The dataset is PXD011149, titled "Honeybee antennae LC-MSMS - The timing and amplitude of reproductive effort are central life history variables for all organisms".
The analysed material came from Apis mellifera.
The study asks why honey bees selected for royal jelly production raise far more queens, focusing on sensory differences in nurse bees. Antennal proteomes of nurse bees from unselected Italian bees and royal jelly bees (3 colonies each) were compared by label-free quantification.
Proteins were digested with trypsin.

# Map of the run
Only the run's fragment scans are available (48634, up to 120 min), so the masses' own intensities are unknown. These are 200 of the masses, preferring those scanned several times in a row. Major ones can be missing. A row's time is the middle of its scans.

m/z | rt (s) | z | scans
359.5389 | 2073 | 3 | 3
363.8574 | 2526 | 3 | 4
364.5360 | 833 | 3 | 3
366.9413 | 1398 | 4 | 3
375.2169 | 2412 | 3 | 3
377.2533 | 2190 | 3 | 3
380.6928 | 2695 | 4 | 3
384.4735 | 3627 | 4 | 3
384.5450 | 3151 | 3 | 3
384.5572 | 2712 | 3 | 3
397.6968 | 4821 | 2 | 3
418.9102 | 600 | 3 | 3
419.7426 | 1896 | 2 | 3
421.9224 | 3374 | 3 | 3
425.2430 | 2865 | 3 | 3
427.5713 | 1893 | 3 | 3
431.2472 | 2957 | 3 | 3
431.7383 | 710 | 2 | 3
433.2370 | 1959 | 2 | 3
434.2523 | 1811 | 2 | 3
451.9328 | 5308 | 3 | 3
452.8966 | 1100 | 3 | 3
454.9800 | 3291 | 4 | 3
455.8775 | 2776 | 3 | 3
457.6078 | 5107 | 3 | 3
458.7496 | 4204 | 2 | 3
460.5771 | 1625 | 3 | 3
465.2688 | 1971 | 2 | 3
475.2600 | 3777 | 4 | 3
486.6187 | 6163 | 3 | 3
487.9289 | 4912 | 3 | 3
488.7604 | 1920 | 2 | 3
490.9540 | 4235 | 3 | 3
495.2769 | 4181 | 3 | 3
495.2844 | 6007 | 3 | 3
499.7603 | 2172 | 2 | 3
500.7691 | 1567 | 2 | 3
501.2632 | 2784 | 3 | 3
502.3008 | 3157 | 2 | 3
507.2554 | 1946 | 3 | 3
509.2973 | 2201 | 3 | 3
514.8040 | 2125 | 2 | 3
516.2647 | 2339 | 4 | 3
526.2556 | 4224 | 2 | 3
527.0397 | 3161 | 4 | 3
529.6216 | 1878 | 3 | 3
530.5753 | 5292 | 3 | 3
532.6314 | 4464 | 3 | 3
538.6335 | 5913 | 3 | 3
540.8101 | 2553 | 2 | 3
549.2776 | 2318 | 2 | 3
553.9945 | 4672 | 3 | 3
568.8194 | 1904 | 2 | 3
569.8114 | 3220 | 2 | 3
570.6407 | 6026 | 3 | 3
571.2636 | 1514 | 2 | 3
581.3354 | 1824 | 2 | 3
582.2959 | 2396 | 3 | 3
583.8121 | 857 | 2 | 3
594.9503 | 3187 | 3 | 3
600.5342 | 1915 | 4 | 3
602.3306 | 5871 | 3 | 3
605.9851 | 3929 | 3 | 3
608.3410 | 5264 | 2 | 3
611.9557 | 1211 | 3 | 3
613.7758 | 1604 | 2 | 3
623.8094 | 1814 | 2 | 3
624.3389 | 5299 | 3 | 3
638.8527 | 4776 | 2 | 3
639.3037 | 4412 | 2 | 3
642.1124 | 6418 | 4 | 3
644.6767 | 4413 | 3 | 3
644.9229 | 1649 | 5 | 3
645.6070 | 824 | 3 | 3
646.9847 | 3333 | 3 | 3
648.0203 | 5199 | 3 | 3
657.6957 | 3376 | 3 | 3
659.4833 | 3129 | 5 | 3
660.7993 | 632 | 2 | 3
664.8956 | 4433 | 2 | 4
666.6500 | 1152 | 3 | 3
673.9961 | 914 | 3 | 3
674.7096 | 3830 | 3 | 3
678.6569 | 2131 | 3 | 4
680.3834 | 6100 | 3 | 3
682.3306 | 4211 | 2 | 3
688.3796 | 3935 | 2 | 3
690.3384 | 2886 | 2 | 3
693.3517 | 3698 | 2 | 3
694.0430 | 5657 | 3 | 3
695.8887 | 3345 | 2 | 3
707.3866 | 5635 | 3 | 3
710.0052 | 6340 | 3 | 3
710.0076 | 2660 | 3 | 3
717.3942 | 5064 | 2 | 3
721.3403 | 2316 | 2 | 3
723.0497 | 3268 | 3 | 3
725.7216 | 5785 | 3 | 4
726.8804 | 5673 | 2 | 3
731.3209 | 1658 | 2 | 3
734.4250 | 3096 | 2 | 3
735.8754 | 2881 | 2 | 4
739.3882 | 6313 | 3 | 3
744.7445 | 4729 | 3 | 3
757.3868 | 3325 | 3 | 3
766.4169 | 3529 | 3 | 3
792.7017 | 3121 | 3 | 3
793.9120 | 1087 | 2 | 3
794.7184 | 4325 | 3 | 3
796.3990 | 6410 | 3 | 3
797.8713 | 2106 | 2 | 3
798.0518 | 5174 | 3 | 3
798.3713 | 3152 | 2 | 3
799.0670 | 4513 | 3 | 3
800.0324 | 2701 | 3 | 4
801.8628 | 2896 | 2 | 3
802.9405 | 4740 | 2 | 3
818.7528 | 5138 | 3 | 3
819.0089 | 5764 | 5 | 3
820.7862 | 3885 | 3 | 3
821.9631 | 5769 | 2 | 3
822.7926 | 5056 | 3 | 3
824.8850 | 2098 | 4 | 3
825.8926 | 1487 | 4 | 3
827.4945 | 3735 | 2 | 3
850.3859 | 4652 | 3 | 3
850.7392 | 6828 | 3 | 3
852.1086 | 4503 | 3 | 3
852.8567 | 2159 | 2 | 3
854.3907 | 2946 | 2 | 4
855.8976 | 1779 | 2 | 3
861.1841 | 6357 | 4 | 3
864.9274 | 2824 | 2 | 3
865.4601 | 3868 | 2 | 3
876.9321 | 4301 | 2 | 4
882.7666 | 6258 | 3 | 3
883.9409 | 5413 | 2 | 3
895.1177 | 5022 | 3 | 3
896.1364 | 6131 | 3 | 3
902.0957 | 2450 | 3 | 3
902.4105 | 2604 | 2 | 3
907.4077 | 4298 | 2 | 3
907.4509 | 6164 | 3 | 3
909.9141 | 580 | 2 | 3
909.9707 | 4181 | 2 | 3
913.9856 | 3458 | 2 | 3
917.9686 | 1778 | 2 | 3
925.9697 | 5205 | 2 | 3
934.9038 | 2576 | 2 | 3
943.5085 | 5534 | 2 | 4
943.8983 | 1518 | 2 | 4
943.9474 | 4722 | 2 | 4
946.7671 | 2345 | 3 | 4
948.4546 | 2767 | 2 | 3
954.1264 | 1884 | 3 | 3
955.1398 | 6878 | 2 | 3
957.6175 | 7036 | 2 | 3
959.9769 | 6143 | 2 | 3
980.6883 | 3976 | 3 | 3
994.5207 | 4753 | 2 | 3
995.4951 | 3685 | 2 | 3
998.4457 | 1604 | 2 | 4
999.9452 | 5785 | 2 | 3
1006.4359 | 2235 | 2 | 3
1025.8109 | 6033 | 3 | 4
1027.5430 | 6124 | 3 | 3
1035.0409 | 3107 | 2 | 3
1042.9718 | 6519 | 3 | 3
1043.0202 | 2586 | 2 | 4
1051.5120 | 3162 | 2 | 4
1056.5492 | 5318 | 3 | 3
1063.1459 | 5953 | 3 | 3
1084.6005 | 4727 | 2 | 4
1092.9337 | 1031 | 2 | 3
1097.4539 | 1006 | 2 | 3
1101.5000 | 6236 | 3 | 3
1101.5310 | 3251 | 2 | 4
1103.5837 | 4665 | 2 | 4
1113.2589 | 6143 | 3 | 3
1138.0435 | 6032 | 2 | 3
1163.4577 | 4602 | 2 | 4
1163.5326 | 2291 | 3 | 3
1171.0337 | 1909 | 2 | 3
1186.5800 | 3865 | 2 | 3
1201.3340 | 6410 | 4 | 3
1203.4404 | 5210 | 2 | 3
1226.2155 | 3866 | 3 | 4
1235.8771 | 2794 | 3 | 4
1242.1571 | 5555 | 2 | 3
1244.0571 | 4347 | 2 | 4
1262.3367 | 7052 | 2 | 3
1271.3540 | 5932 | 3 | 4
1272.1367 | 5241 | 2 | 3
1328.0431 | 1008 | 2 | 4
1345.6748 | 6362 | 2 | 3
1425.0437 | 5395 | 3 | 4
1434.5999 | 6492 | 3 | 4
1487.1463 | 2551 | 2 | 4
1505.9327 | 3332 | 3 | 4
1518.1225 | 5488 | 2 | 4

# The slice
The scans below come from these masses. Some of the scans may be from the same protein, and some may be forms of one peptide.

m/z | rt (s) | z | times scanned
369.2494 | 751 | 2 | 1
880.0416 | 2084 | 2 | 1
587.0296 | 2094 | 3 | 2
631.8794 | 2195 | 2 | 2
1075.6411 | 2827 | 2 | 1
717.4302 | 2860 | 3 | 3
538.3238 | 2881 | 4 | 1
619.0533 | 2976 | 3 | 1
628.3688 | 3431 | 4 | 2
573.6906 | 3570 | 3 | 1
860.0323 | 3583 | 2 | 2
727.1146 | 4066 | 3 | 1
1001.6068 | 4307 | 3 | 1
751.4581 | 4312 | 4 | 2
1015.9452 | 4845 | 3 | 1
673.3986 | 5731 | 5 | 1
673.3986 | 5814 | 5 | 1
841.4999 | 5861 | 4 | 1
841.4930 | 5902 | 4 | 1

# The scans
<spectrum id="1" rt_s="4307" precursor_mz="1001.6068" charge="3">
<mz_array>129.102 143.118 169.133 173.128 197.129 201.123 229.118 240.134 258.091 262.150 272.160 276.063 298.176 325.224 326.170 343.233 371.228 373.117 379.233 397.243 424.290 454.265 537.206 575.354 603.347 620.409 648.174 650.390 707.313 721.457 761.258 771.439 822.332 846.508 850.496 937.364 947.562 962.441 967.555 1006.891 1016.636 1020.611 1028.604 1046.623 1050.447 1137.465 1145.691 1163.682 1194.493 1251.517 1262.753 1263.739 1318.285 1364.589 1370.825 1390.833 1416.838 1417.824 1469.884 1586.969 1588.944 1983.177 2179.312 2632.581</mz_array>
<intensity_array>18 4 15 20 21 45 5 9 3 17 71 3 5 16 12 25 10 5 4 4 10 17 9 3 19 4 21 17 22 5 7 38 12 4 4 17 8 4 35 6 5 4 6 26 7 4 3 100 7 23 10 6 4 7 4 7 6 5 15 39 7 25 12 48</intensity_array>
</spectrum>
Marked peaks: 129.10 y1-H2O, 169.13 internal VP-CO, 173.13 a2, 197.13 internal VP, 201.12 b2, 272.16 b3, 298.18 internal PVT, 325.22 y3-H2O, 326.17 internal PVE, 343.23 y3, 371.23 b4, 397.24 internal VPVT, 424.29 internal VPVK, 454.27 internal PVEK, 603.35 y5, 620.41 internal PVKVPV, 650.39 b13-H2O²⁺, 771.44 y7, 967.56 y9, 1020.61 b10, 1145.69 y22-NH3²⁺, 1163.68 y11, 1262.75 y12, 1370.83 b27-NH3²⁺, 1390.83 y13, 1416.84 b14, 1586.97 y15, 1983.18 y19, 2179.31 y21, 2632.58 y25
Peptide call: TVAVPVEKPVPVTVPVKVPVPVPAPYPVK (very likely, 90%)
Likely interfering peptide: DISDSEAC(cam)LPC(cam)DC(cam)DLGGSLDDGIC(cam)DSR [z=3] - 229.12 b2, 262.15 y2, 537.21 y4, 707.31 y6, 937.36 y8, 1050.45 y9, 1251.52 y12

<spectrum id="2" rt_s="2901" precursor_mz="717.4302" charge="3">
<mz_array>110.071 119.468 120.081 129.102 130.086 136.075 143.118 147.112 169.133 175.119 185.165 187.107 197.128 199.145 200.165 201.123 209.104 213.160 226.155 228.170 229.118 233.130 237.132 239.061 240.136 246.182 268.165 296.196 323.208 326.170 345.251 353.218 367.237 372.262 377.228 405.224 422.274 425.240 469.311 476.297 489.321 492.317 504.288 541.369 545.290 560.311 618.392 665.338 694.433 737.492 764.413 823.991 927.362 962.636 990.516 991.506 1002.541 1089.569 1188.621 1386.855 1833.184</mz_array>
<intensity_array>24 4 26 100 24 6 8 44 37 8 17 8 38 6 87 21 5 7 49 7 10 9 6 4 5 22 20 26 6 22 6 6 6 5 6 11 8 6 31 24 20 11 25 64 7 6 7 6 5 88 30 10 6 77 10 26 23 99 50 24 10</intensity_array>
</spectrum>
Marked peaks: 110.07 immonium H, 129.10 y1-H2O, 130.09 y1-NH3, 136.08 immonium Y, 147.11 y1, 169.13 a2, 197.13 b2, 199.15 internal VV, 201.12 internal VE-CO, 209.10 internal AH, 226.16 internal PK, 228.17 y2-H2O, 229.12 internal VE, 246.18 y2, 268.17 internal PVA, 296.20 b3, 323.21 internal PKP, 326.17 internal PVE, 345.25 y3, 367.24 b4, 405.22 internal PVAH, 422.27 internal VPKP, 425.24 internal PVEV, 476.30 a5, 492.32 internal PVPVV, 504.29 b5, 541.37 y5, 545.29 b10²⁺, 618.39 internal PKPVPV, 665.34 internal PVAHPY, 737.49 y7, 764.41 b7, 823.99 y15²⁺, 962.64 y9, 1089.57 b10, 1188.62 b11, 1386.86 y13
Peptide call: VPVAHPYPVEVPKPVPVVVK (near certain, 99%)

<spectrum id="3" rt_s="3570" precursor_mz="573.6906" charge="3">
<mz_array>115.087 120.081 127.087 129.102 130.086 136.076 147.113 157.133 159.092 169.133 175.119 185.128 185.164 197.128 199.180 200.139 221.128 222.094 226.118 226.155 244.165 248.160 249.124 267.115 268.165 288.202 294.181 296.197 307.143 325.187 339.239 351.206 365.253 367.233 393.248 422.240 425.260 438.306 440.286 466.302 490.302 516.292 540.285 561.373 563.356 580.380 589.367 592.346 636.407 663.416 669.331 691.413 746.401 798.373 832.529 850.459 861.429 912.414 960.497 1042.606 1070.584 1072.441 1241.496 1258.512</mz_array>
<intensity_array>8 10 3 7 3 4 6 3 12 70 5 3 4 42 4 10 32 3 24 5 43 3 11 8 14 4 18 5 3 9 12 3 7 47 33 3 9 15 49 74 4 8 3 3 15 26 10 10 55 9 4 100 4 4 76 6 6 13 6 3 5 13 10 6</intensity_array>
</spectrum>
Marked peaks: 129.10 y1-H2O, 130.09 y1-NH3, 147.11 y1, 169.13 a2, 197.13 b2, 226.12 internal PQ, 226.16 y2-H2O, 244.17 y2, 268.17 internal PVA, 294.18 internal PVP, 296.20 b3, 325.19 internal VPQ, 339.24 a4, 367.23 b4, 393.25 internal PVPV, 422.24 internal VPQP, 438.31 a5, 440.29 y4, 466.30 b5, 490.30 internal PVPVP, 563.36 b6, 589.37 internal PVPVPV, 592.35 internal PVAVPQ, 636.41 y6, 663.42 a7, 691.41 b7, 832.53 y8
Peptide call: VPVAVPQPVPVPVPVPK (near certain, 99%)

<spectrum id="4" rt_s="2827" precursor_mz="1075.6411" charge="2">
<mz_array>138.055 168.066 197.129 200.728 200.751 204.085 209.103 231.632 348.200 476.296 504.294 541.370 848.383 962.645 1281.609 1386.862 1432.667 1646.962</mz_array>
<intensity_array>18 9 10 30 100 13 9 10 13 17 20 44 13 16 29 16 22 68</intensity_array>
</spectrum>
The same neutral mass as scan 2, in a different charge state. Recurring here: scan 2's b2, b5, y5, y9 and y13.
Marked peaks: 197.13 b2, 476.30 a5, 504.29 b5, 541.37 y5, 962.65 y9, 1386.86 y13, 1646.96 y15
Peptide call: VPVAHPYPVEVPKPVPVVVK (very likely, 90%)

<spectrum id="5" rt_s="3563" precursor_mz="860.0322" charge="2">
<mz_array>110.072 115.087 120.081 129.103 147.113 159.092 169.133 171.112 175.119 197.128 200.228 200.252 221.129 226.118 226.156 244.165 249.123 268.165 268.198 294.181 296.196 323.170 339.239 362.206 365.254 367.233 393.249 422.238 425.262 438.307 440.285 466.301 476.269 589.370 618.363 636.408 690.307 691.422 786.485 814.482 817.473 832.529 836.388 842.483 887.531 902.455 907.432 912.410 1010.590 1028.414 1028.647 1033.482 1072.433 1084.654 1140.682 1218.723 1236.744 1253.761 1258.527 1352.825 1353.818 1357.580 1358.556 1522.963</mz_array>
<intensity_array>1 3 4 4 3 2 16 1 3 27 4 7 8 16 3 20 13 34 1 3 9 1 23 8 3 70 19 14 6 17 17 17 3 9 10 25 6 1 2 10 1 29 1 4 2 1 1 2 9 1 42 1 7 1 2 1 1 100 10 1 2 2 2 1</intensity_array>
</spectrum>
Same neutral mass as scan 3, at another charge and at about the same time. The peaks in common include scan 3's b4, b5, b7, y1, y2, y4, y6 and y8.
Marked peaks: 129.10 y1-H2O, 147.11 y1, 169.13 a2, 171.11 internal VA, 197.13 b2, 226.12 internal PQ, 226.16 y2-H2O, 244.17 y2, 268.17 internal PVA, 268.20 a3, 294.18 internal PVP, 296.20 b3, 323.17 internal PQP, 339.24 a4, 367.23 b4, 393.25 internal PVPV, 422.24 internal VPQP, 438.31 a5, 440.29 y4, 466.30 b5, 589.37 internal PVPVPV, 618.36 internal PQPVPV, 636.41 y6, 691.42 b7, 832.53 y8, 887.53 b9, 1028.65 y10, 1236.74 y12-NH3, 1253.76 y12, 1352.83 y13, 1353.82 y13 13C
Peptide call: VPVAVPQPVPVPVPVPK (near certain, 99%)

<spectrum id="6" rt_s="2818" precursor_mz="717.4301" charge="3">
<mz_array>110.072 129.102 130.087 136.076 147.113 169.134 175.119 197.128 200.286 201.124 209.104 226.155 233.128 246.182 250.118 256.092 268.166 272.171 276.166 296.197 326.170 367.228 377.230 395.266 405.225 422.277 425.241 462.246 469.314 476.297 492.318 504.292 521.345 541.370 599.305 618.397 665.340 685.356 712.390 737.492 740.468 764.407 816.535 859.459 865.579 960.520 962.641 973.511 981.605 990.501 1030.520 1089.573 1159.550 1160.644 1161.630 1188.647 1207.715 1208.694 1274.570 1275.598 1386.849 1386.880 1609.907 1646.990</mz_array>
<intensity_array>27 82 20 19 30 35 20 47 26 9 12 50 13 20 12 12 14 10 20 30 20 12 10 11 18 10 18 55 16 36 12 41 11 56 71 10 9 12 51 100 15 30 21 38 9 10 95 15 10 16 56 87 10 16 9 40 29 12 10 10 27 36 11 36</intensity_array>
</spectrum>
The same precursor as scan 2. The peaks in common include scan 2's b10, b11, y1, y2, y5, y7, y9 and y13.
Marked peaks: 110.07 immonium H, 129.10 y1-H2O, 130.09 y1-NH3, 136.08 immonium Y, 147.11 y1, 169.13 a2, 197.13 b2, 209.10 internal AH, 226.16 internal PK, 246.18 y2, 268.17 internal PVA, 296.20 b3, 326.17 internal PVE, 395.27 internal VPVV, 405.23 internal PVAH, 422.28 internal VPKP, 425.24 internal PVEV, 476.30 a5, 492.32 internal PVPVV, 504.29 b5, 541.37 y5, 618.40 internal PKPVPV, 665.34 internal PVAHPY, 685.36 internal PYPVEV, 737.49 y7, 764.41 b7, 865.58 y8, 960.52 b9, 962.64 y9, 1089.57 b10, 1160.64 a11, 1188.65 b11, 1386.88 y13, 1609.91 b15, 1646.99 y15
Peptide call: VPVAHPYPVEVPKPVPVVVK (near certain, 99%)

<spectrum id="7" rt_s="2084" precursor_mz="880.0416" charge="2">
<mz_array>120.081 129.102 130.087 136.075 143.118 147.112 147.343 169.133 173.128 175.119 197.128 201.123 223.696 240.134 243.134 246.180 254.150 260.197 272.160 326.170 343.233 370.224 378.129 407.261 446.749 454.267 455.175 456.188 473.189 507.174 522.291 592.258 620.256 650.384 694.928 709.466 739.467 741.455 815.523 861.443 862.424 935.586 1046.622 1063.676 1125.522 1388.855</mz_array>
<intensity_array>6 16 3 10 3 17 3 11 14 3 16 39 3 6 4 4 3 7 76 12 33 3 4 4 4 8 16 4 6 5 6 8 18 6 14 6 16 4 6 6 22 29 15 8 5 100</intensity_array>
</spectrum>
Relative to scan 1, the neutral mass is about 1243.73 Da lighter. Recurring here: that scan's b2, b3 and y3. Shifted by that mass: scan 1's y21 to 935.59 (y9 here), y25 to 1388.86 (y13 here).
Marked peaks: 129.10 y1-H2O, 130.09 y1-NH3, 147.11 y1, 169.13 internal VP-CO, 173.13 a2, 197.13 internal VP, 201.12 b2, 246.18 y2, 254.15 b3-H2O, 272.16 b3, 326.17 internal PVE, 343.23 y3, 454.27 internal PVEK, 650.38 b13-H2O²⁺, 694.93 y13²⁺, 739.47 y7, 935.59 y9, 1063.68 y10, 1388.86 y13
Peptide call: TVAVPVEKPVPVTVPVK (near certain, 99%)

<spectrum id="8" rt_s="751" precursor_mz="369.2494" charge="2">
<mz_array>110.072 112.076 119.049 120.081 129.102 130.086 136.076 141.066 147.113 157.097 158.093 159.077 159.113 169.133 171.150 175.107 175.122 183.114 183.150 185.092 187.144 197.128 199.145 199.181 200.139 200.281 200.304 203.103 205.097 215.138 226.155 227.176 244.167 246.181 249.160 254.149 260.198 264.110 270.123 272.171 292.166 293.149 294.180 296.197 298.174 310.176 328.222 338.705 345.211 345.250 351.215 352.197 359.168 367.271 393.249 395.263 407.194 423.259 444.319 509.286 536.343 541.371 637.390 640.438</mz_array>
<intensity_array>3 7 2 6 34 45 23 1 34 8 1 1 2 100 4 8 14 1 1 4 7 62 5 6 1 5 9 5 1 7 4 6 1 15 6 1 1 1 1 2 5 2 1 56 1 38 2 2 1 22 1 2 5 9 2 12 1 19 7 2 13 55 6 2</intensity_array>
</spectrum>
Compared with scan 6, this peptide measures about 1412.78 Da lighter. The peaks in common include that scan's y1, y2 and y5. Shifted by that mass: scan 6's b15 to 197.13 (b2 here).
Marked peaks: 129.10 y1-H2O, 130.09 y1-NH3, 147.11 y1, 169.13 a2, 171.15 internal VV-CO, 197.13 b2, 199.15 internal VV, 246.18 y2, 294.18 b3, 296.20 internal VPV, 328.22 y3-NH3, 345.25 y3, 393.25 b4, 395.26 internal VPVV, 444.32 y4, 541.37 y5, 640.44 y6
Peptide call: PVPVVVK (near certain, 99%)

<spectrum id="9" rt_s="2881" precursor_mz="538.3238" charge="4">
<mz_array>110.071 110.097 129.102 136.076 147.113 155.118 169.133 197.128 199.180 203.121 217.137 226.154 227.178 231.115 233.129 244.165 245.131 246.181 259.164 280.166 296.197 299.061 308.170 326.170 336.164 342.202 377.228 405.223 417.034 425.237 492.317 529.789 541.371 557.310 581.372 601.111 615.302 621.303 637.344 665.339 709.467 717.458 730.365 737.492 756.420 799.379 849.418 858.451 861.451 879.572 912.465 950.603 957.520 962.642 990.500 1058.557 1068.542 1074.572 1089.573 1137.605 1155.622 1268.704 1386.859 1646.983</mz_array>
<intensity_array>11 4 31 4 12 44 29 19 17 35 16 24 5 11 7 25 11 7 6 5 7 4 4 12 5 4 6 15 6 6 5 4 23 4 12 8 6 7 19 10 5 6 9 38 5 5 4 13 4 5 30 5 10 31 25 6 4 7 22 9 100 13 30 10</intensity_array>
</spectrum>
The same neutral mass as scan 4, at another charge. The peaks in common include scan 4's b2, y5, y9, y13 and y15.
Marked peaks: 110.07 immonium H, 129.10 y1-H2O, 136.08 immonium Y, 147.11 y1, 169.13 a2, 197.13 b2, 246.18 y2, 296.20 b3, 308.17 internal VAH, 326.17 internal PVE, 405.22 internal PVAH, 425.24 internal PVEV, 492.32 internal PVPVV, 541.37 y5, 665.34 internal PVAHPY, 737.49 y7, 962.64 y9, 1089.57 b10, 1386.86 y13, 1646.98 y15
Peptide call: VPVAHPYPVEVPKPVPVVVK (near certain, 99%)

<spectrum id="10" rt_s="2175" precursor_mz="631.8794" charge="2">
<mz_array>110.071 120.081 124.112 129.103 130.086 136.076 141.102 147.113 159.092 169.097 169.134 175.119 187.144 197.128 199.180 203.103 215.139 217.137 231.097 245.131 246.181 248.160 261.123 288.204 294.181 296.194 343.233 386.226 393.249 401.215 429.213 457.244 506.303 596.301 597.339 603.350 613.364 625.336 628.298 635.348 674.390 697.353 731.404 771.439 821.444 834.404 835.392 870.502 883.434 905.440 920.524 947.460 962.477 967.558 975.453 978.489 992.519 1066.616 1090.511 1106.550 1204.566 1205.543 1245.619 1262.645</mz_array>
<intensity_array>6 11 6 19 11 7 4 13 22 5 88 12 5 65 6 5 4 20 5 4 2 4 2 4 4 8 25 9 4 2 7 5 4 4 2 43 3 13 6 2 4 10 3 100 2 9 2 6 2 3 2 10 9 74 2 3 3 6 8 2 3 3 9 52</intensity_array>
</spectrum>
Against scan 1, the neutral mass is about 1740.05 Da lighter. Shared peaks include that scan's y3, y5, y7 and y9.
Marked peaks: 129.10 y1-H2O, 130.09 y1-NH3, 136.08 immonium Y, 141.10 internal PA-CO, 147.11 y1, 169.10 internal PA, 169.13 a2, 197.13 b2, 246.18 y2, 261.12 internal PY, 294.18 internal PVP, 296.19 b3, 343.23 y3, 386.23 y7²⁺, 393.25 b4, 429.21 internal PAPY, 457.24 internal PYPV, 506.30 y4, 603.35 y5, 625.34 internal PVPAPY, 674.39 y6, 771.44 y7, 870.50 y8, 920.52 b9, 967.56 y9
Peptide call: VPVPVPAPYPVK (near certain, 99%)

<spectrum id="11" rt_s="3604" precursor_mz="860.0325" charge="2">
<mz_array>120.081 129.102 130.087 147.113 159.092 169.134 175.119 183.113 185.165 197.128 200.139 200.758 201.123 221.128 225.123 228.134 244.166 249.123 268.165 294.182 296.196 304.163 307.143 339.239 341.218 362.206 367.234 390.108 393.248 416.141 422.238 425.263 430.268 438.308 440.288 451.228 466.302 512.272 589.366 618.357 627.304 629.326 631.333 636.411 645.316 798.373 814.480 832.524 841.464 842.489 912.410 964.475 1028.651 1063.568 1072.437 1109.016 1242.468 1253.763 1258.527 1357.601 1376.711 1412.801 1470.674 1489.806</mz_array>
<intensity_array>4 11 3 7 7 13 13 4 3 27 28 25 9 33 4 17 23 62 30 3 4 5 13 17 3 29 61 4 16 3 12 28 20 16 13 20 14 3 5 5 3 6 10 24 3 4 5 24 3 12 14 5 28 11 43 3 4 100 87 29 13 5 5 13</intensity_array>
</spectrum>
The same neutral mass as scan 3, at another charge. Recurring here: that scan's b3, b4, b5, y1, y2, y4, y6 and y8.
Marked peaks: 129.10 y1-H2O, 130.09 y1-NH3, 147.11 y1, 169.13 a2, 197.13 b2, 244.17 y2, 268.17 internal PVA, 294.18 internal PVP, 296.20 b3, 339.24 a4, 367.23 b4, 393.25 internal PVPV, 422.24 internal VPQP, 438.31 a5, 440.29 y4, 466.30 b5, 618.36 internal PQPVPV, 636.41 y6, 832.52 y8, 1028.65 y10, 1253.76 y12
Peptide call: VPVAVPQPVPVPVPVPK (near certain, 99%)

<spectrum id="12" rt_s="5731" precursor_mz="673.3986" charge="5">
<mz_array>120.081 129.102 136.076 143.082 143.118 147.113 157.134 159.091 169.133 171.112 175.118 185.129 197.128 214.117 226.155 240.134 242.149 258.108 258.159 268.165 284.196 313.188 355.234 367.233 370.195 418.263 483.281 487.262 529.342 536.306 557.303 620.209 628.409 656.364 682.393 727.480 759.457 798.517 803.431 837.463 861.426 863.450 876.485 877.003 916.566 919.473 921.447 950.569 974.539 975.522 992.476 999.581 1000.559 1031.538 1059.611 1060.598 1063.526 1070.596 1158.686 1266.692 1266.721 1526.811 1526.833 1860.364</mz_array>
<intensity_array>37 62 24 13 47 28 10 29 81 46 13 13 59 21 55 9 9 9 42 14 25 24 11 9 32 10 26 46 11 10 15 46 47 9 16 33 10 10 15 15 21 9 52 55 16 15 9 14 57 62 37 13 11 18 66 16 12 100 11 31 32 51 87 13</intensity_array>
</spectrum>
Marked peaks: 129.10 y1-H2O, 136.08 immonium Y, 143.12 a2, 147.11 y1, 171.11 b2, 268.17 internal PVA, 284.20 b3, 313.19 internal AIQ, 355.23 b4, 367.23 internal PVAV, 682.39 internal PVPKPY, 759.46 y6, 876.49 y15²⁺, 950.57 b9, 974.54 y17²⁺, 1070.60 y9, 1266.72 y11, 1526.83 y13
Peptide call: VAIAIQEKPVAVPVPVPKPYPVPVDRPYPVK (very likely, 90%)

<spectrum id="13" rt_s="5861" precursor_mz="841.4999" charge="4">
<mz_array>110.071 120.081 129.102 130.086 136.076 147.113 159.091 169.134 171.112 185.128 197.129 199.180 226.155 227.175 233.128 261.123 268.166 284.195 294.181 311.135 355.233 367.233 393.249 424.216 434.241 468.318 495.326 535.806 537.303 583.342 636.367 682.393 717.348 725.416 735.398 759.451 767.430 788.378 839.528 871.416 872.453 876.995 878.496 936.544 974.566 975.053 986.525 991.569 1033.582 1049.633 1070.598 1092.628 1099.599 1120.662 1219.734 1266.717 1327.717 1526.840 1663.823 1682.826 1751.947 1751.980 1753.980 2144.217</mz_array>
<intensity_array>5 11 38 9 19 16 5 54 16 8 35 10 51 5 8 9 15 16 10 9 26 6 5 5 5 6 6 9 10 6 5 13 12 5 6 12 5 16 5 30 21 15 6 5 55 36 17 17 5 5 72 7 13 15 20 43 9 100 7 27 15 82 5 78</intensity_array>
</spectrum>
The same neutral mass as scan 12, in a different charge state, but 2 min later. Recurring here: that scan's b2, b3, b4, y1, y6, y9, y11 and y13.
Marked peaks: 129.10 y1-H2O, 130.09 y1-NH3, 136.08 immonium Y, 147.11 y1, 169.13 internal PV-CO, 171.11 b2, 185.13 internal AI, 197.13 internal PV, 226.16 internal KP, 233.13 internal PY-CO, 261.12 internal PY, 268.17 internal PVA, 284.20 b3, 294.18 internal PVP, 355.23 b4, 367.23 internal PVAV, 393.25 internal VPVP, 468.32 b5, 535.81 y9²⁺, 682.39 internal PVPKPY, 725.42 b7, 759.45 y6, 974.57 y17²⁺, 1049.63 b10, 1070.60 y9, 1120.66 b11, 1219.73 b12, 1266.72 y11, 1526.84 y13, 1751.98 y15, 2144.22 y19
Peptide call: VAIAIQEKPVAVPVPVPKPYPVPVDRPYPVK (near certain, 99%)

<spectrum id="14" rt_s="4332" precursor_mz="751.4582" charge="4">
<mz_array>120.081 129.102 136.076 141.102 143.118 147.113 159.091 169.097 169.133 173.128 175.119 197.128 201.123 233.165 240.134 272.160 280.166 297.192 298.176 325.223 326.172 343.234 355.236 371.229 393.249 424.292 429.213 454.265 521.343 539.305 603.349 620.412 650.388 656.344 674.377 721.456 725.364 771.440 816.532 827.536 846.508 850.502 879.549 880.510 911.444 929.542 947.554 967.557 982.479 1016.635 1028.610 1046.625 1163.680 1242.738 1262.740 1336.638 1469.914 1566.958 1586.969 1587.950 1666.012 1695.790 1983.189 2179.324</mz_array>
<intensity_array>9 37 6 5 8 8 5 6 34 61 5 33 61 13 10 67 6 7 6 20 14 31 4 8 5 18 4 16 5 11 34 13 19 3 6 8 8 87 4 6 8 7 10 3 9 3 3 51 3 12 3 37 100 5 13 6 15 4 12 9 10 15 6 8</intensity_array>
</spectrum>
The same neutral mass as scan 1, in a different charge state and at about the same time. Recurring here: that scan's y5, y7, y9, y11, y12, y15, y19 and y21.
Marked peaks: 129.10 y1-H2O, 136.08 immonium Y, 141.10 internal PA-CO, 147.11 y1, 169.10 internal PA, 169.13 internal VP-CO, 173.13 a2, 197.13 internal VP, 201.12 b2, 272.16 b3, 280.17 internal PVT-H2O, 298.18 internal PVT, 325.22 y3-H2O, 326.17 internal PVE, 343.23 y3, 371.23 b4, 393.25 internal PVPV, 424.29 internal VPVK, 429.21 internal PAPY, 454.27 internal PVEK, 521.34 internal PVKVP, 603.35 y5, 620.41 internal PVKVPV, 650.39 b13-H2O²⁺, 771.44 y7, 967.56 y9, 1163.68 y11, 1262.74 y12, 1586.97 y15, 1983.19 y19, 2179.32 y21
Peptide call: TVAVPVEKPVPVTVPVKVPVPVPAPYPVK (near certain, 99%)
Likely interfering peptide: FIPAKPFDPEQAWADHLNR [z=3] - 175.12 y1, 539.31 y4, 725.36 y6, 911.44 y7, 982.48 y8, 1336.64 y11, 1695.79 y14

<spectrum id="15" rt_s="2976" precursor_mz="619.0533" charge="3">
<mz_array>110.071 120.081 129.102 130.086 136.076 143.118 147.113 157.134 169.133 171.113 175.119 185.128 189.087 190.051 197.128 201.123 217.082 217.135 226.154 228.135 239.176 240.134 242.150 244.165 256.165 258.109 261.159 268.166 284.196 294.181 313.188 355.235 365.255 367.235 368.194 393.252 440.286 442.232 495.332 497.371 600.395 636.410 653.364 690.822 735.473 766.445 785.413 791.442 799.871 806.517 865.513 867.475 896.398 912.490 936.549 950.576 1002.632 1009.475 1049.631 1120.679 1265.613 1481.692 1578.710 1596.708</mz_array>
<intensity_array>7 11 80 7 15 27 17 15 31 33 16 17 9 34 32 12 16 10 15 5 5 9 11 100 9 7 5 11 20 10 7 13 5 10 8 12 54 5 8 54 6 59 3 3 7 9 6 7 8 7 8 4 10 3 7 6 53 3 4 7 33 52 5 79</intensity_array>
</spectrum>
Against scan 12, this peptide measures about 1507.82 Da lighter. The peaks in common include scan 12's b2, b3, b4, b9 and y1.
Marked peaks: 129.10 y1-H2O, 130.09 y1-NH3, 143.12 a2, 147.11 y1, 171.11 b2, 226.15 y2-H2O, 244.17 y2, 256.17 internal AIA, 268.17 internal PVA, 284.20 b3, 294.18 internal PVP, 313.19 internal AIQ, 355.24 b4, 367.24 internal PVAV, 393.25 internal VPVP, 440.29 y4, 442.23 internal AIQE, 636.41 y6, 735.47 y7, 806.52 y8, 950.58 b9, 1002.63 y10, 1049.63 b10, 1120.68 b11
Peptide call: VAIAIQEKPVAVPVPVPK (near certain, 99%)

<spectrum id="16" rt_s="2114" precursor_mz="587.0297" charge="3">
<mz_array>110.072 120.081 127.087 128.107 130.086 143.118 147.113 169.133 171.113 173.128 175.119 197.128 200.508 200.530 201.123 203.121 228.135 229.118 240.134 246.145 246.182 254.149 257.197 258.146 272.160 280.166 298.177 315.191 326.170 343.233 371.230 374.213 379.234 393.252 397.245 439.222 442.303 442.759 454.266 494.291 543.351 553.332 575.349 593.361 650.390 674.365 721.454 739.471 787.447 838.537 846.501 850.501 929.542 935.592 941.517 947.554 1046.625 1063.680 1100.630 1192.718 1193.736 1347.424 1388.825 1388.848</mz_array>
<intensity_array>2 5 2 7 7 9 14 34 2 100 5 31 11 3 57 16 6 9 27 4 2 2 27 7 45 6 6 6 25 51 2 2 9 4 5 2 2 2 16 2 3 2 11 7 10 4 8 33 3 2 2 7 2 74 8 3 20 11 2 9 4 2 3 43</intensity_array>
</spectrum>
The same neutral mass as scan 7, at another charge. Shared peaks include scan 7's b3, y1, y2, y3, y7, y9, y10 and y13.
Marked peaks: 130.09 y1-NH3, 143.12 internal VA-CO, 147.11 y1, 169.13 internal VP-CO, 171.11 internal VA, 173.13 a2, 197.13 internal VP, 201.12 b2, 229.12 internal VE, 240.13 internal EK-H2O, 246.18 y2, 254.15 b3-H2O, 258.15 internal EK, 272.16 b3, 280.17 internal PVT-H2O, 298.18 internal PVT, 326.17 internal PVE, 343.23 y3, 371.23 b4, 393.25 internal PVPV, 397.25 internal VPVT, 442.30 y4, 454.27 internal PVEK, 543.35 y5, 593.36 internal PVPVTV, 650.39 b13-H2O²⁺, 721.45 y7-H2O, 739.47 y7, 838.54 y8, 935.59 y9, 1063.68 y10, 1100.63 b11-NH3, 1192.72 y11, 1388.85 y13
Peptide call: TVAVPVEKPVPVTVPVK (near certain, 99%)

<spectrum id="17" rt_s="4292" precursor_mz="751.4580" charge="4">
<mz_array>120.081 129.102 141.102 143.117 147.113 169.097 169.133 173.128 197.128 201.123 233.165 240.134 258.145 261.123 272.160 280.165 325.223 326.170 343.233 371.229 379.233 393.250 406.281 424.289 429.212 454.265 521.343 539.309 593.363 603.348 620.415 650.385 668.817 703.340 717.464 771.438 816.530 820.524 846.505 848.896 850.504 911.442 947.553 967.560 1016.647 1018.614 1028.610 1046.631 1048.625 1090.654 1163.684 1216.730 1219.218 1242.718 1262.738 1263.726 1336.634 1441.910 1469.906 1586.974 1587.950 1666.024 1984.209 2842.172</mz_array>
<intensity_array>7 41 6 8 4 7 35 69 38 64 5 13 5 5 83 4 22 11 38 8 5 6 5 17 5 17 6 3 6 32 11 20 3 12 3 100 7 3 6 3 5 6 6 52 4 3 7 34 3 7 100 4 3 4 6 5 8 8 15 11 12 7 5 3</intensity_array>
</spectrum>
The same precursor as scan 14. Shared peaks include that scan's y1, y3, y5, y7, y9, y11, y12 and y15.
Marked peaks: 129.10 y1-H2O, 141.10 internal PA-CO, 147.11 y1, 169.10 internal PA, 169.13 internal VP-CO, 173.13 a2, 197.13 internal VP, 201.12 b2, 240.13 internal EK-H2O, 258.15 internal EK, 261.12 internal PY, 272.16 b3, 325.22 y3-H2O, 326.17 internal PVE, 343.23 y3, 371.23 b4, 393.25 internal PVPV, 424.29 internal VPVK, 429.21 internal PAPY, 454.27 internal PVEK, 521.34 internal PVKVP, 593.36 internal PVPVTV, 603.35 y5, 620.42 internal PVKVPV, 650.39 b13-H2O²⁺, 771.44 y7, 967.56 y9, 1163.68 y11, 1216.73 b12, 1262.74 y12, 1586.97 y15
Peptide call: TVAVPVEKPVPVTVPVKVPVPVPAPYPVK (very likely, 90%)

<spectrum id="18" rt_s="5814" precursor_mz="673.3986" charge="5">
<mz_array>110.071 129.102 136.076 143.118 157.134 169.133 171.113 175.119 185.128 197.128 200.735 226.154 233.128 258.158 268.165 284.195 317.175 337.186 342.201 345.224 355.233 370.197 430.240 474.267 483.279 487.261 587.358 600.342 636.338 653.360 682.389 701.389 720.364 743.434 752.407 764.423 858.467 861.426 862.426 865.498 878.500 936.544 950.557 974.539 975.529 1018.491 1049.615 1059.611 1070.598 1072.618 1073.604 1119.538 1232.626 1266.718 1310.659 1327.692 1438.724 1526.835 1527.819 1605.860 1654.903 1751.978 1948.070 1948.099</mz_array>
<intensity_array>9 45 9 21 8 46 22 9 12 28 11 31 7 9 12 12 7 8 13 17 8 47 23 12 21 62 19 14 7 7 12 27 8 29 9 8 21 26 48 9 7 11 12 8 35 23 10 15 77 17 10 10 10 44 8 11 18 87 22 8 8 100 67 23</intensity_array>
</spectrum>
Same precursor as scan 12. The peaks in common include that scan's b2, b3, b4, b9, y9, y11, y13 and y17²⁺.
Marked peaks: 129.10 y1-H2O, 136.08 immonium Y, 143.12 a2, 171.11 b2, 268.17 internal PVA, 284.20 b3, 355.23 b4, 653.36 internal PYPVPV, 682.39 internal PVPKPY, 950.56 b9, 974.54 y17²⁺, 1049.62 b10, 1070.60 y9, 1072.62 y19²⁺, 1266.72 y11, 1526.84 y13, 1654.90 y14, 1751.98 y15, 1948.10 y17
Peptide call: VAIAIQEKPVAVPVPVPKPYPVPVDRPYPVK (very likely, 90%)

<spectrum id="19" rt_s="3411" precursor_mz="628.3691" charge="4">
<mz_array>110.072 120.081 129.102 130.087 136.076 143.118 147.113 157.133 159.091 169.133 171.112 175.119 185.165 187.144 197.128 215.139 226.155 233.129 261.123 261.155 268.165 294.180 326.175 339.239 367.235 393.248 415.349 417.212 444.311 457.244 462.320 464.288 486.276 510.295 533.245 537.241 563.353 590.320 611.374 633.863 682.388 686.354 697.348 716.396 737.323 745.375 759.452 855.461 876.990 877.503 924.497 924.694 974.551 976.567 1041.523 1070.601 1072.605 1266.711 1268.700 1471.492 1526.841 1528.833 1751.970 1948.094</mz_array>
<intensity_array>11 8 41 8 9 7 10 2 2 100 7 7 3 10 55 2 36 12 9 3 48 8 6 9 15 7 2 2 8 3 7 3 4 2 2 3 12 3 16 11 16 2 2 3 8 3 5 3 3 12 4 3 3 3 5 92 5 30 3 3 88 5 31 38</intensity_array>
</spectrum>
Against scan 12, this peptide measures about 852.51 Da lighter. The peaks in common include scan 12's y1, y6, y9, y11, y13 and y17²⁺.
Marked peaks: 129.10 y1-H2O, 130.09 y1-NH3, 136.08 immonium Y, 143.12 internal VA-CO, 147.11 y1, 169.13 a2, 171.11 internal VA, 197.13 b2, 226.16 internal PK, 233.13 internal PY-CO, 261.12 internal PY, 268.17 b3, 294.18 internal PVP, 339.24 a4, 367.24 b4, 393.25 internal VPVP, 457.24 internal PYPV, 464.29 b5, 563.35 b6, 633.86 y11²⁺, 682.39 internal PVPKPY, 759.45 y6, 974.55 y17²⁺, 1070.60 y9, 1072.61 y19²⁺, 1266.71 y11, 1526.84 y13, 1751.97 y15, 1948.09 y17
Peptide call: PVAVPVPVPKPYPVPVDRPYPVK (near certain, 98%)

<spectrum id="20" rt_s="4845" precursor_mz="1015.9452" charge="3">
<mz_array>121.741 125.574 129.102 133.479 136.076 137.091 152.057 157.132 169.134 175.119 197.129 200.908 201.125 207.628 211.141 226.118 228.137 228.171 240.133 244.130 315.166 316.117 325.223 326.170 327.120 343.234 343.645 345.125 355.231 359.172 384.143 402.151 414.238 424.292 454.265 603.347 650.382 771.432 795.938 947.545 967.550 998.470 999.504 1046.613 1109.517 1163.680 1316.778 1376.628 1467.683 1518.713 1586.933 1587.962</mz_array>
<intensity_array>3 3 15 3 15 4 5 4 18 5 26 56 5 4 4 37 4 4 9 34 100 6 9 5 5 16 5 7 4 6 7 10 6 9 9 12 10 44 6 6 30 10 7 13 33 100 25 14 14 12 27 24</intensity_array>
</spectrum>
Marked peaks: 129.10 y1-H2O, 136.08 immonium Y, 169.13 internal VP-CO, 197.13 internal VP, 201.13 internal VT, 226.12 b2-H2O, 228.17 y2-H2O, 244.13 b2, 315.17 b3, 325.22 y3-H2O, 326.17 internal PVE, 343.23 y3, 414.24 b4, 424.29 internal VPVK, 454.27 internal PVEK, 603.35 y5, 650.38 internal PVEKPV, 771.43 y7, 967.55 y9, 1163.68 y11, 1316.78 y25²⁺
Peptide call: (carb)-TVAVPVEKPVPVTVPVKVPVPVPAPYPVK (toss-up, 40%); else anything else (toss-up, 60%)

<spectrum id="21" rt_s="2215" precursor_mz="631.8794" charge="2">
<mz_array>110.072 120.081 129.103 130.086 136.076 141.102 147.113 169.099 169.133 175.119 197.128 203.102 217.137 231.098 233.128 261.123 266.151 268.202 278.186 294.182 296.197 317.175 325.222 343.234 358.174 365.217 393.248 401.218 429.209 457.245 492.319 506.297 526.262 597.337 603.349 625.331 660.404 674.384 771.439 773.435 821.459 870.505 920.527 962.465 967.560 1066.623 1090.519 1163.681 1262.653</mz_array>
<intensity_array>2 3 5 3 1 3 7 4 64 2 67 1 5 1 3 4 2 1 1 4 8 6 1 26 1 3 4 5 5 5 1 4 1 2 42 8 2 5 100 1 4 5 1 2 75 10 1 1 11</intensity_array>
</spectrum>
Same precursor as scan 10. Recurring here: that scan's y1, y3, y4, y5, y6, y7, y8 and y9.
Marked peaks: 129.10 y1-H2O, 130.09 y1-NH3, 136.08 immonium Y, 141.10 internal PA-CO, 147.11 y1, 169.10 internal PA, 169.13 a2, 197.13 b2, 233.13 internal PY-CO, 261.12 internal PY, 266.15 internal PAP, 268.20 a3, 278.19 b3-H2O, 294.18 internal PVP, 296.20 b3, 325.22 y3-H2O, 343.23 y3, 358.17 internal PYP, 365.22 internal PVPA, 393.25 b4, 457.25 internal PYPV, 492.32 b5, 506.30 y4, 526.26 internal PAPYP, 603.35 y5, 625.33 internal PVPAPY, 660.40 b7, 674.38 y6, 771.44 y7, 870.51 y8, 920.53 b9, 967.56 y9, 1066.62 y10, 1163.68 y11
Peptide call: VPVPVPAPYPVK (near certain, 99%)

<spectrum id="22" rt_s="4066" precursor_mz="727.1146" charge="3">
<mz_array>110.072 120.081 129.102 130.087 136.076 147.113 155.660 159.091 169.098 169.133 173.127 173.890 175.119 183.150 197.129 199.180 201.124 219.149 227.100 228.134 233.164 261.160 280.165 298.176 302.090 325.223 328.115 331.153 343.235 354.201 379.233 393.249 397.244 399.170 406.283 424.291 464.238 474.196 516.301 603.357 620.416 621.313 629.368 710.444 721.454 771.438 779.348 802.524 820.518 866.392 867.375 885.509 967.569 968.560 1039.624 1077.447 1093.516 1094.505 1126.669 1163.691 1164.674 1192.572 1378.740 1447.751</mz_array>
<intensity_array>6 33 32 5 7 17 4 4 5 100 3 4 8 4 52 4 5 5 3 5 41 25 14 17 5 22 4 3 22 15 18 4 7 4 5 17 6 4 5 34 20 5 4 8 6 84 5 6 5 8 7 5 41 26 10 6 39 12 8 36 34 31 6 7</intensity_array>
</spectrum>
Relative to scan 1, the neutral mass is about 823.48 Da lighter. The peaks in common include that scan's y3, y5, y7, y9 and y11. Moved by the same mass: that scan's b10 to 197.13 (b2 here).
Marked peaks: 129.10 y1-H2O, 130.09 y1-NH3, 136.08 immonium Y, 147.11 y1, 169.10 internal PA, 169.13 a2, 173.13 internal VT-CO, 197.13 b2, 201.12 internal VT, 280.17 internal PVT-H2O, 298.18 internal PVT, 325.22 y3-H2O, 343.24 y3, 393.25 b4, 397.24 internal VPVT, 424.29 internal VPVK, 603.36 y5, 620.42 internal PVKVPV, 771.44 y7, 967.57 y9, 1163.69 y11
Peptide call: PVPVTVPVKVPVPVPAPYPVK (likely, 75%); else VPPVTVPVKVPVPVPAPYPVK (long shot, 5%); else anything else (long shot, 20%)

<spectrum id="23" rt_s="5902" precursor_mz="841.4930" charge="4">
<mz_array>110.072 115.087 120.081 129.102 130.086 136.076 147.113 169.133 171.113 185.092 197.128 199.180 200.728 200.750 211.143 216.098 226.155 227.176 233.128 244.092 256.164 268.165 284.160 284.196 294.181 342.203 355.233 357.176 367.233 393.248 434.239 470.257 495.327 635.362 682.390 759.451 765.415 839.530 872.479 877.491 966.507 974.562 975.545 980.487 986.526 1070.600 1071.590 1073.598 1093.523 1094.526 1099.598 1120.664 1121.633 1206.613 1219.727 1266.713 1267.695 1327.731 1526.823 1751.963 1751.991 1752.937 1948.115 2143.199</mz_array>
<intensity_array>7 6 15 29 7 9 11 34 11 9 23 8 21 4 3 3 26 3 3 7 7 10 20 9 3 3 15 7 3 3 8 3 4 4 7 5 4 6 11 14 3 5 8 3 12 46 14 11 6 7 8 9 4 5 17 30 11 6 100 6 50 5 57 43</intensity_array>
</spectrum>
Same neutral mass as scan 12, at another charge, but 3 min later. Shared peaks include scan 12's b3, b4, y1, y6, y9, y11, y13 and y17²⁺.
Marked peaks: 129.10 y1-H2O, 130.09 y1-NH3, 136.08 immonium Y, 147.11 y1, 169.13 internal PV-CO, 171.11 b2, 197.13 internal PV, 226.16 internal KP, 256.16 internal AIA, 268.17 internal PVA, 284.20 b3, 294.18 internal PVP, 355.23 b4, 367.23 internal PVAV, 393.25 internal VPVP, 682.39 internal PVPKPY, 759.45 y6, 974.56 y17²⁺, 1070.60 y9, 1120.66 b11, 1219.73 b12, 1266.71 y11, 1526.82 y13, 1751.99 y15, 1948.12 y17
Peptide call: VAIAIQEKPVAVPVPVPKPYPVPVDRPYPVK (very likely, 90%)

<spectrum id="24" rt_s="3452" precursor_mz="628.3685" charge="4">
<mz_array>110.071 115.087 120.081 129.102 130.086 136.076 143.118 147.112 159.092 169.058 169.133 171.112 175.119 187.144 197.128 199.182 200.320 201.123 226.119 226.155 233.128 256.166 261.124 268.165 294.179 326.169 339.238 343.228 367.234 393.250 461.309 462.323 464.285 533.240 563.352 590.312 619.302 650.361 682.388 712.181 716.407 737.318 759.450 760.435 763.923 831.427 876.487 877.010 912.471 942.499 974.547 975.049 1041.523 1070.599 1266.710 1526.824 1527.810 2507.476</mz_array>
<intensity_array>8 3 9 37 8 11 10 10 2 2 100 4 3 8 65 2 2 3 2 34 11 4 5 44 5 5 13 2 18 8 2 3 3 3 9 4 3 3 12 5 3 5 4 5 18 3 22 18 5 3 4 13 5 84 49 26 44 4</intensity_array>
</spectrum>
Same precursor as scan 19. The peaks in common include that scan's b5, b6, y1, y6, y9, y11, y13 and y17²⁺.
Marked peaks: 129.10 y1-H2O, 130.09 y1-NH3, 136.08 immonium Y, 143.12 internal VA-CO, 147.11 y1, 169.13 a2, 171.11 internal VA, 197.13 b2, 226.16 internal PK, 233.13 internal PY-CO, 261.12 internal PY, 268.17 b3, 294.18 internal PVP, 339.24 a4, 343.23 y3, 367.23 b4, 393.25 internal VPVP, 464.29 b5, 563.35 b6, 682.39 internal PVPKPY, 759.45 y6, 763.92 y13²⁺, 876.49 y15²⁺, 974.55 y17²⁺, 1070.60 y9, 1266.71 y11, 1526.82 y13
Peptide call: PVAVPVPVPKPYPVPVDRPYPVK (near certain, 99%)

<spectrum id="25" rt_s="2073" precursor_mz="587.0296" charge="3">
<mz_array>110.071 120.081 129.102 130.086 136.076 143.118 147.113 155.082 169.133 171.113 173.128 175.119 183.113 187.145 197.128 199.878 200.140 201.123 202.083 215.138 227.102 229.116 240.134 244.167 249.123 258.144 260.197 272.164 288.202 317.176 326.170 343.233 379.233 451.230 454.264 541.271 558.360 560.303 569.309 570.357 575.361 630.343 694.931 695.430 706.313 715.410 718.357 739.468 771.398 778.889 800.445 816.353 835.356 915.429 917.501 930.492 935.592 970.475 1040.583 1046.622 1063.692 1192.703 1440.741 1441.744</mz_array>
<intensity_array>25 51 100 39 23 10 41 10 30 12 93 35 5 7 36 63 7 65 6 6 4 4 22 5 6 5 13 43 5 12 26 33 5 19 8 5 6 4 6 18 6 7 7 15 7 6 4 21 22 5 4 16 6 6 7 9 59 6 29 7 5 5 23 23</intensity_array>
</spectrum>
Same precursor as scan 16. The peaks in common include that scan's b2, b3, y1, y3, y7, y9 and y10.
Marked peaks: 129.10 y1-H2O, 130.09 y1-NH3, 147.11 y1, 173.13 a2, 183.11 b2-H2O, 201.12 b2, 244.17 a3, 272.16 b3, 326.17 internal PVE, 343.23 y3, 454.26 internal PVEK, 694.93 y13²⁺, 739.47 y7, 935.59 y9, 1063.69 y10
Peptide call: TVAVPVEKPVPVTVPVK (near certain, 99%)

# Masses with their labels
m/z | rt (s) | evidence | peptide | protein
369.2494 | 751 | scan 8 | PVPVVVK | Cuticular protein precursor (A0A7M6UWI2)
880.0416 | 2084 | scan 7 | TVAVPVEKPVPVTVPVK | Cuticular protein precursor (A0A7M6UWI2)
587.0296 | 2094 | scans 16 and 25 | TVAVPVEKPVPVTVPVK | Cuticular protein precursor (A0A7M6UWI2)
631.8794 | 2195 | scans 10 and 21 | VPVPVPAPYPVK | Cuticular protein precursor (A0A7M6UWI2)
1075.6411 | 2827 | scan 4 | VPVAHPYPVEVPKPVPVVVK | Cuticular protein precursor (A0A7M6UWI2)
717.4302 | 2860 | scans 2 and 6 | VPVAHPYPVEVPKPVPVVVK | Cuticular protein precursor (A0A7M6UWI2)
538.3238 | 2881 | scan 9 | VPVAHPYPVEVPKPVPVVVK | Cuticular protein precursor (A0A7M6UWI2)
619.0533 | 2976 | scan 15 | VAIAIQEKPVAVPVPVPK | Cuticular protein precursor (A0A7M6UWI2)
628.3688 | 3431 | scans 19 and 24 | PVAVPVPVPKPYPVPVDRPYPVK | Cuticular protein precursor (A0A7M6UWI2)
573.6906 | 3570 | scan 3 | VPVAVPQPVPVPVPVPK | Cuticular protein precursor (A0A7M6UWI2)
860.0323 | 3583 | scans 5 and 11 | VPVAVPQPVPVPVPVPK | Cuticular protein precursor (A0A7M6UWI2)
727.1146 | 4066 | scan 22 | PVPVTVPVKVPVPVPAPYPVK (uncertain) | Cuticular protein precursor (A0A7M6UWI2), if the peptide is right
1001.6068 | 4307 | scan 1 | TVAVPVEKPVPVTVPVKVPVPVPAPYPVK | Cuticular protein precursor (A0A7M6UWI2)
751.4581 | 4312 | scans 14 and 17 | TVAVPVEKPVPVTVPVKVPVPVPAPYPVK | Cuticular protein precursor (A0A7M6UWI2)
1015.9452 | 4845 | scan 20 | (carb)-TVAVPVEKPVPVTVPVKVPVPVPAPYPVK (only a guess) | Cuticular protein precursor (A0A7M6UWI2), if the peptide is right
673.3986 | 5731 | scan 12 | VAIAIQEKPVAVPVPVPKPYPVPVDRPYPVK | Cuticular protein precursor (A0A7M6UWI2)
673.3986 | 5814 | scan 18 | VAIAIQEKPVAVPVPVPKPYPVPVDRPYPVK | Cuticular protein precursor (A0A7M6UWI2)
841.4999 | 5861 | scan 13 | VAIAIQEKPVAVPVPVPKPYPVPVDRPYPVK | Cuticular protein precursor (A0A7M6UWI2)
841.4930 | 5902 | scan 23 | VAIAIQEKPVAVPVPVPKPYPVPVDRPYPVK | Cuticular protein precursor (A0A7M6UWI2)

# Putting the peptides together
- Scans 1, 2, 3, 4, 5, 6, 7, 8, 9, 10, 11, 12, 13, 14, 15, 16, 17, 18, 19, 21, 23, 24 and 25: 9 peptides of Cuticular protein precursor (409002, A0A7M6UWI2). These scans cover residues 49-96 and 105-153 of its 174 residues. Scans 20 and 22 may belong here too.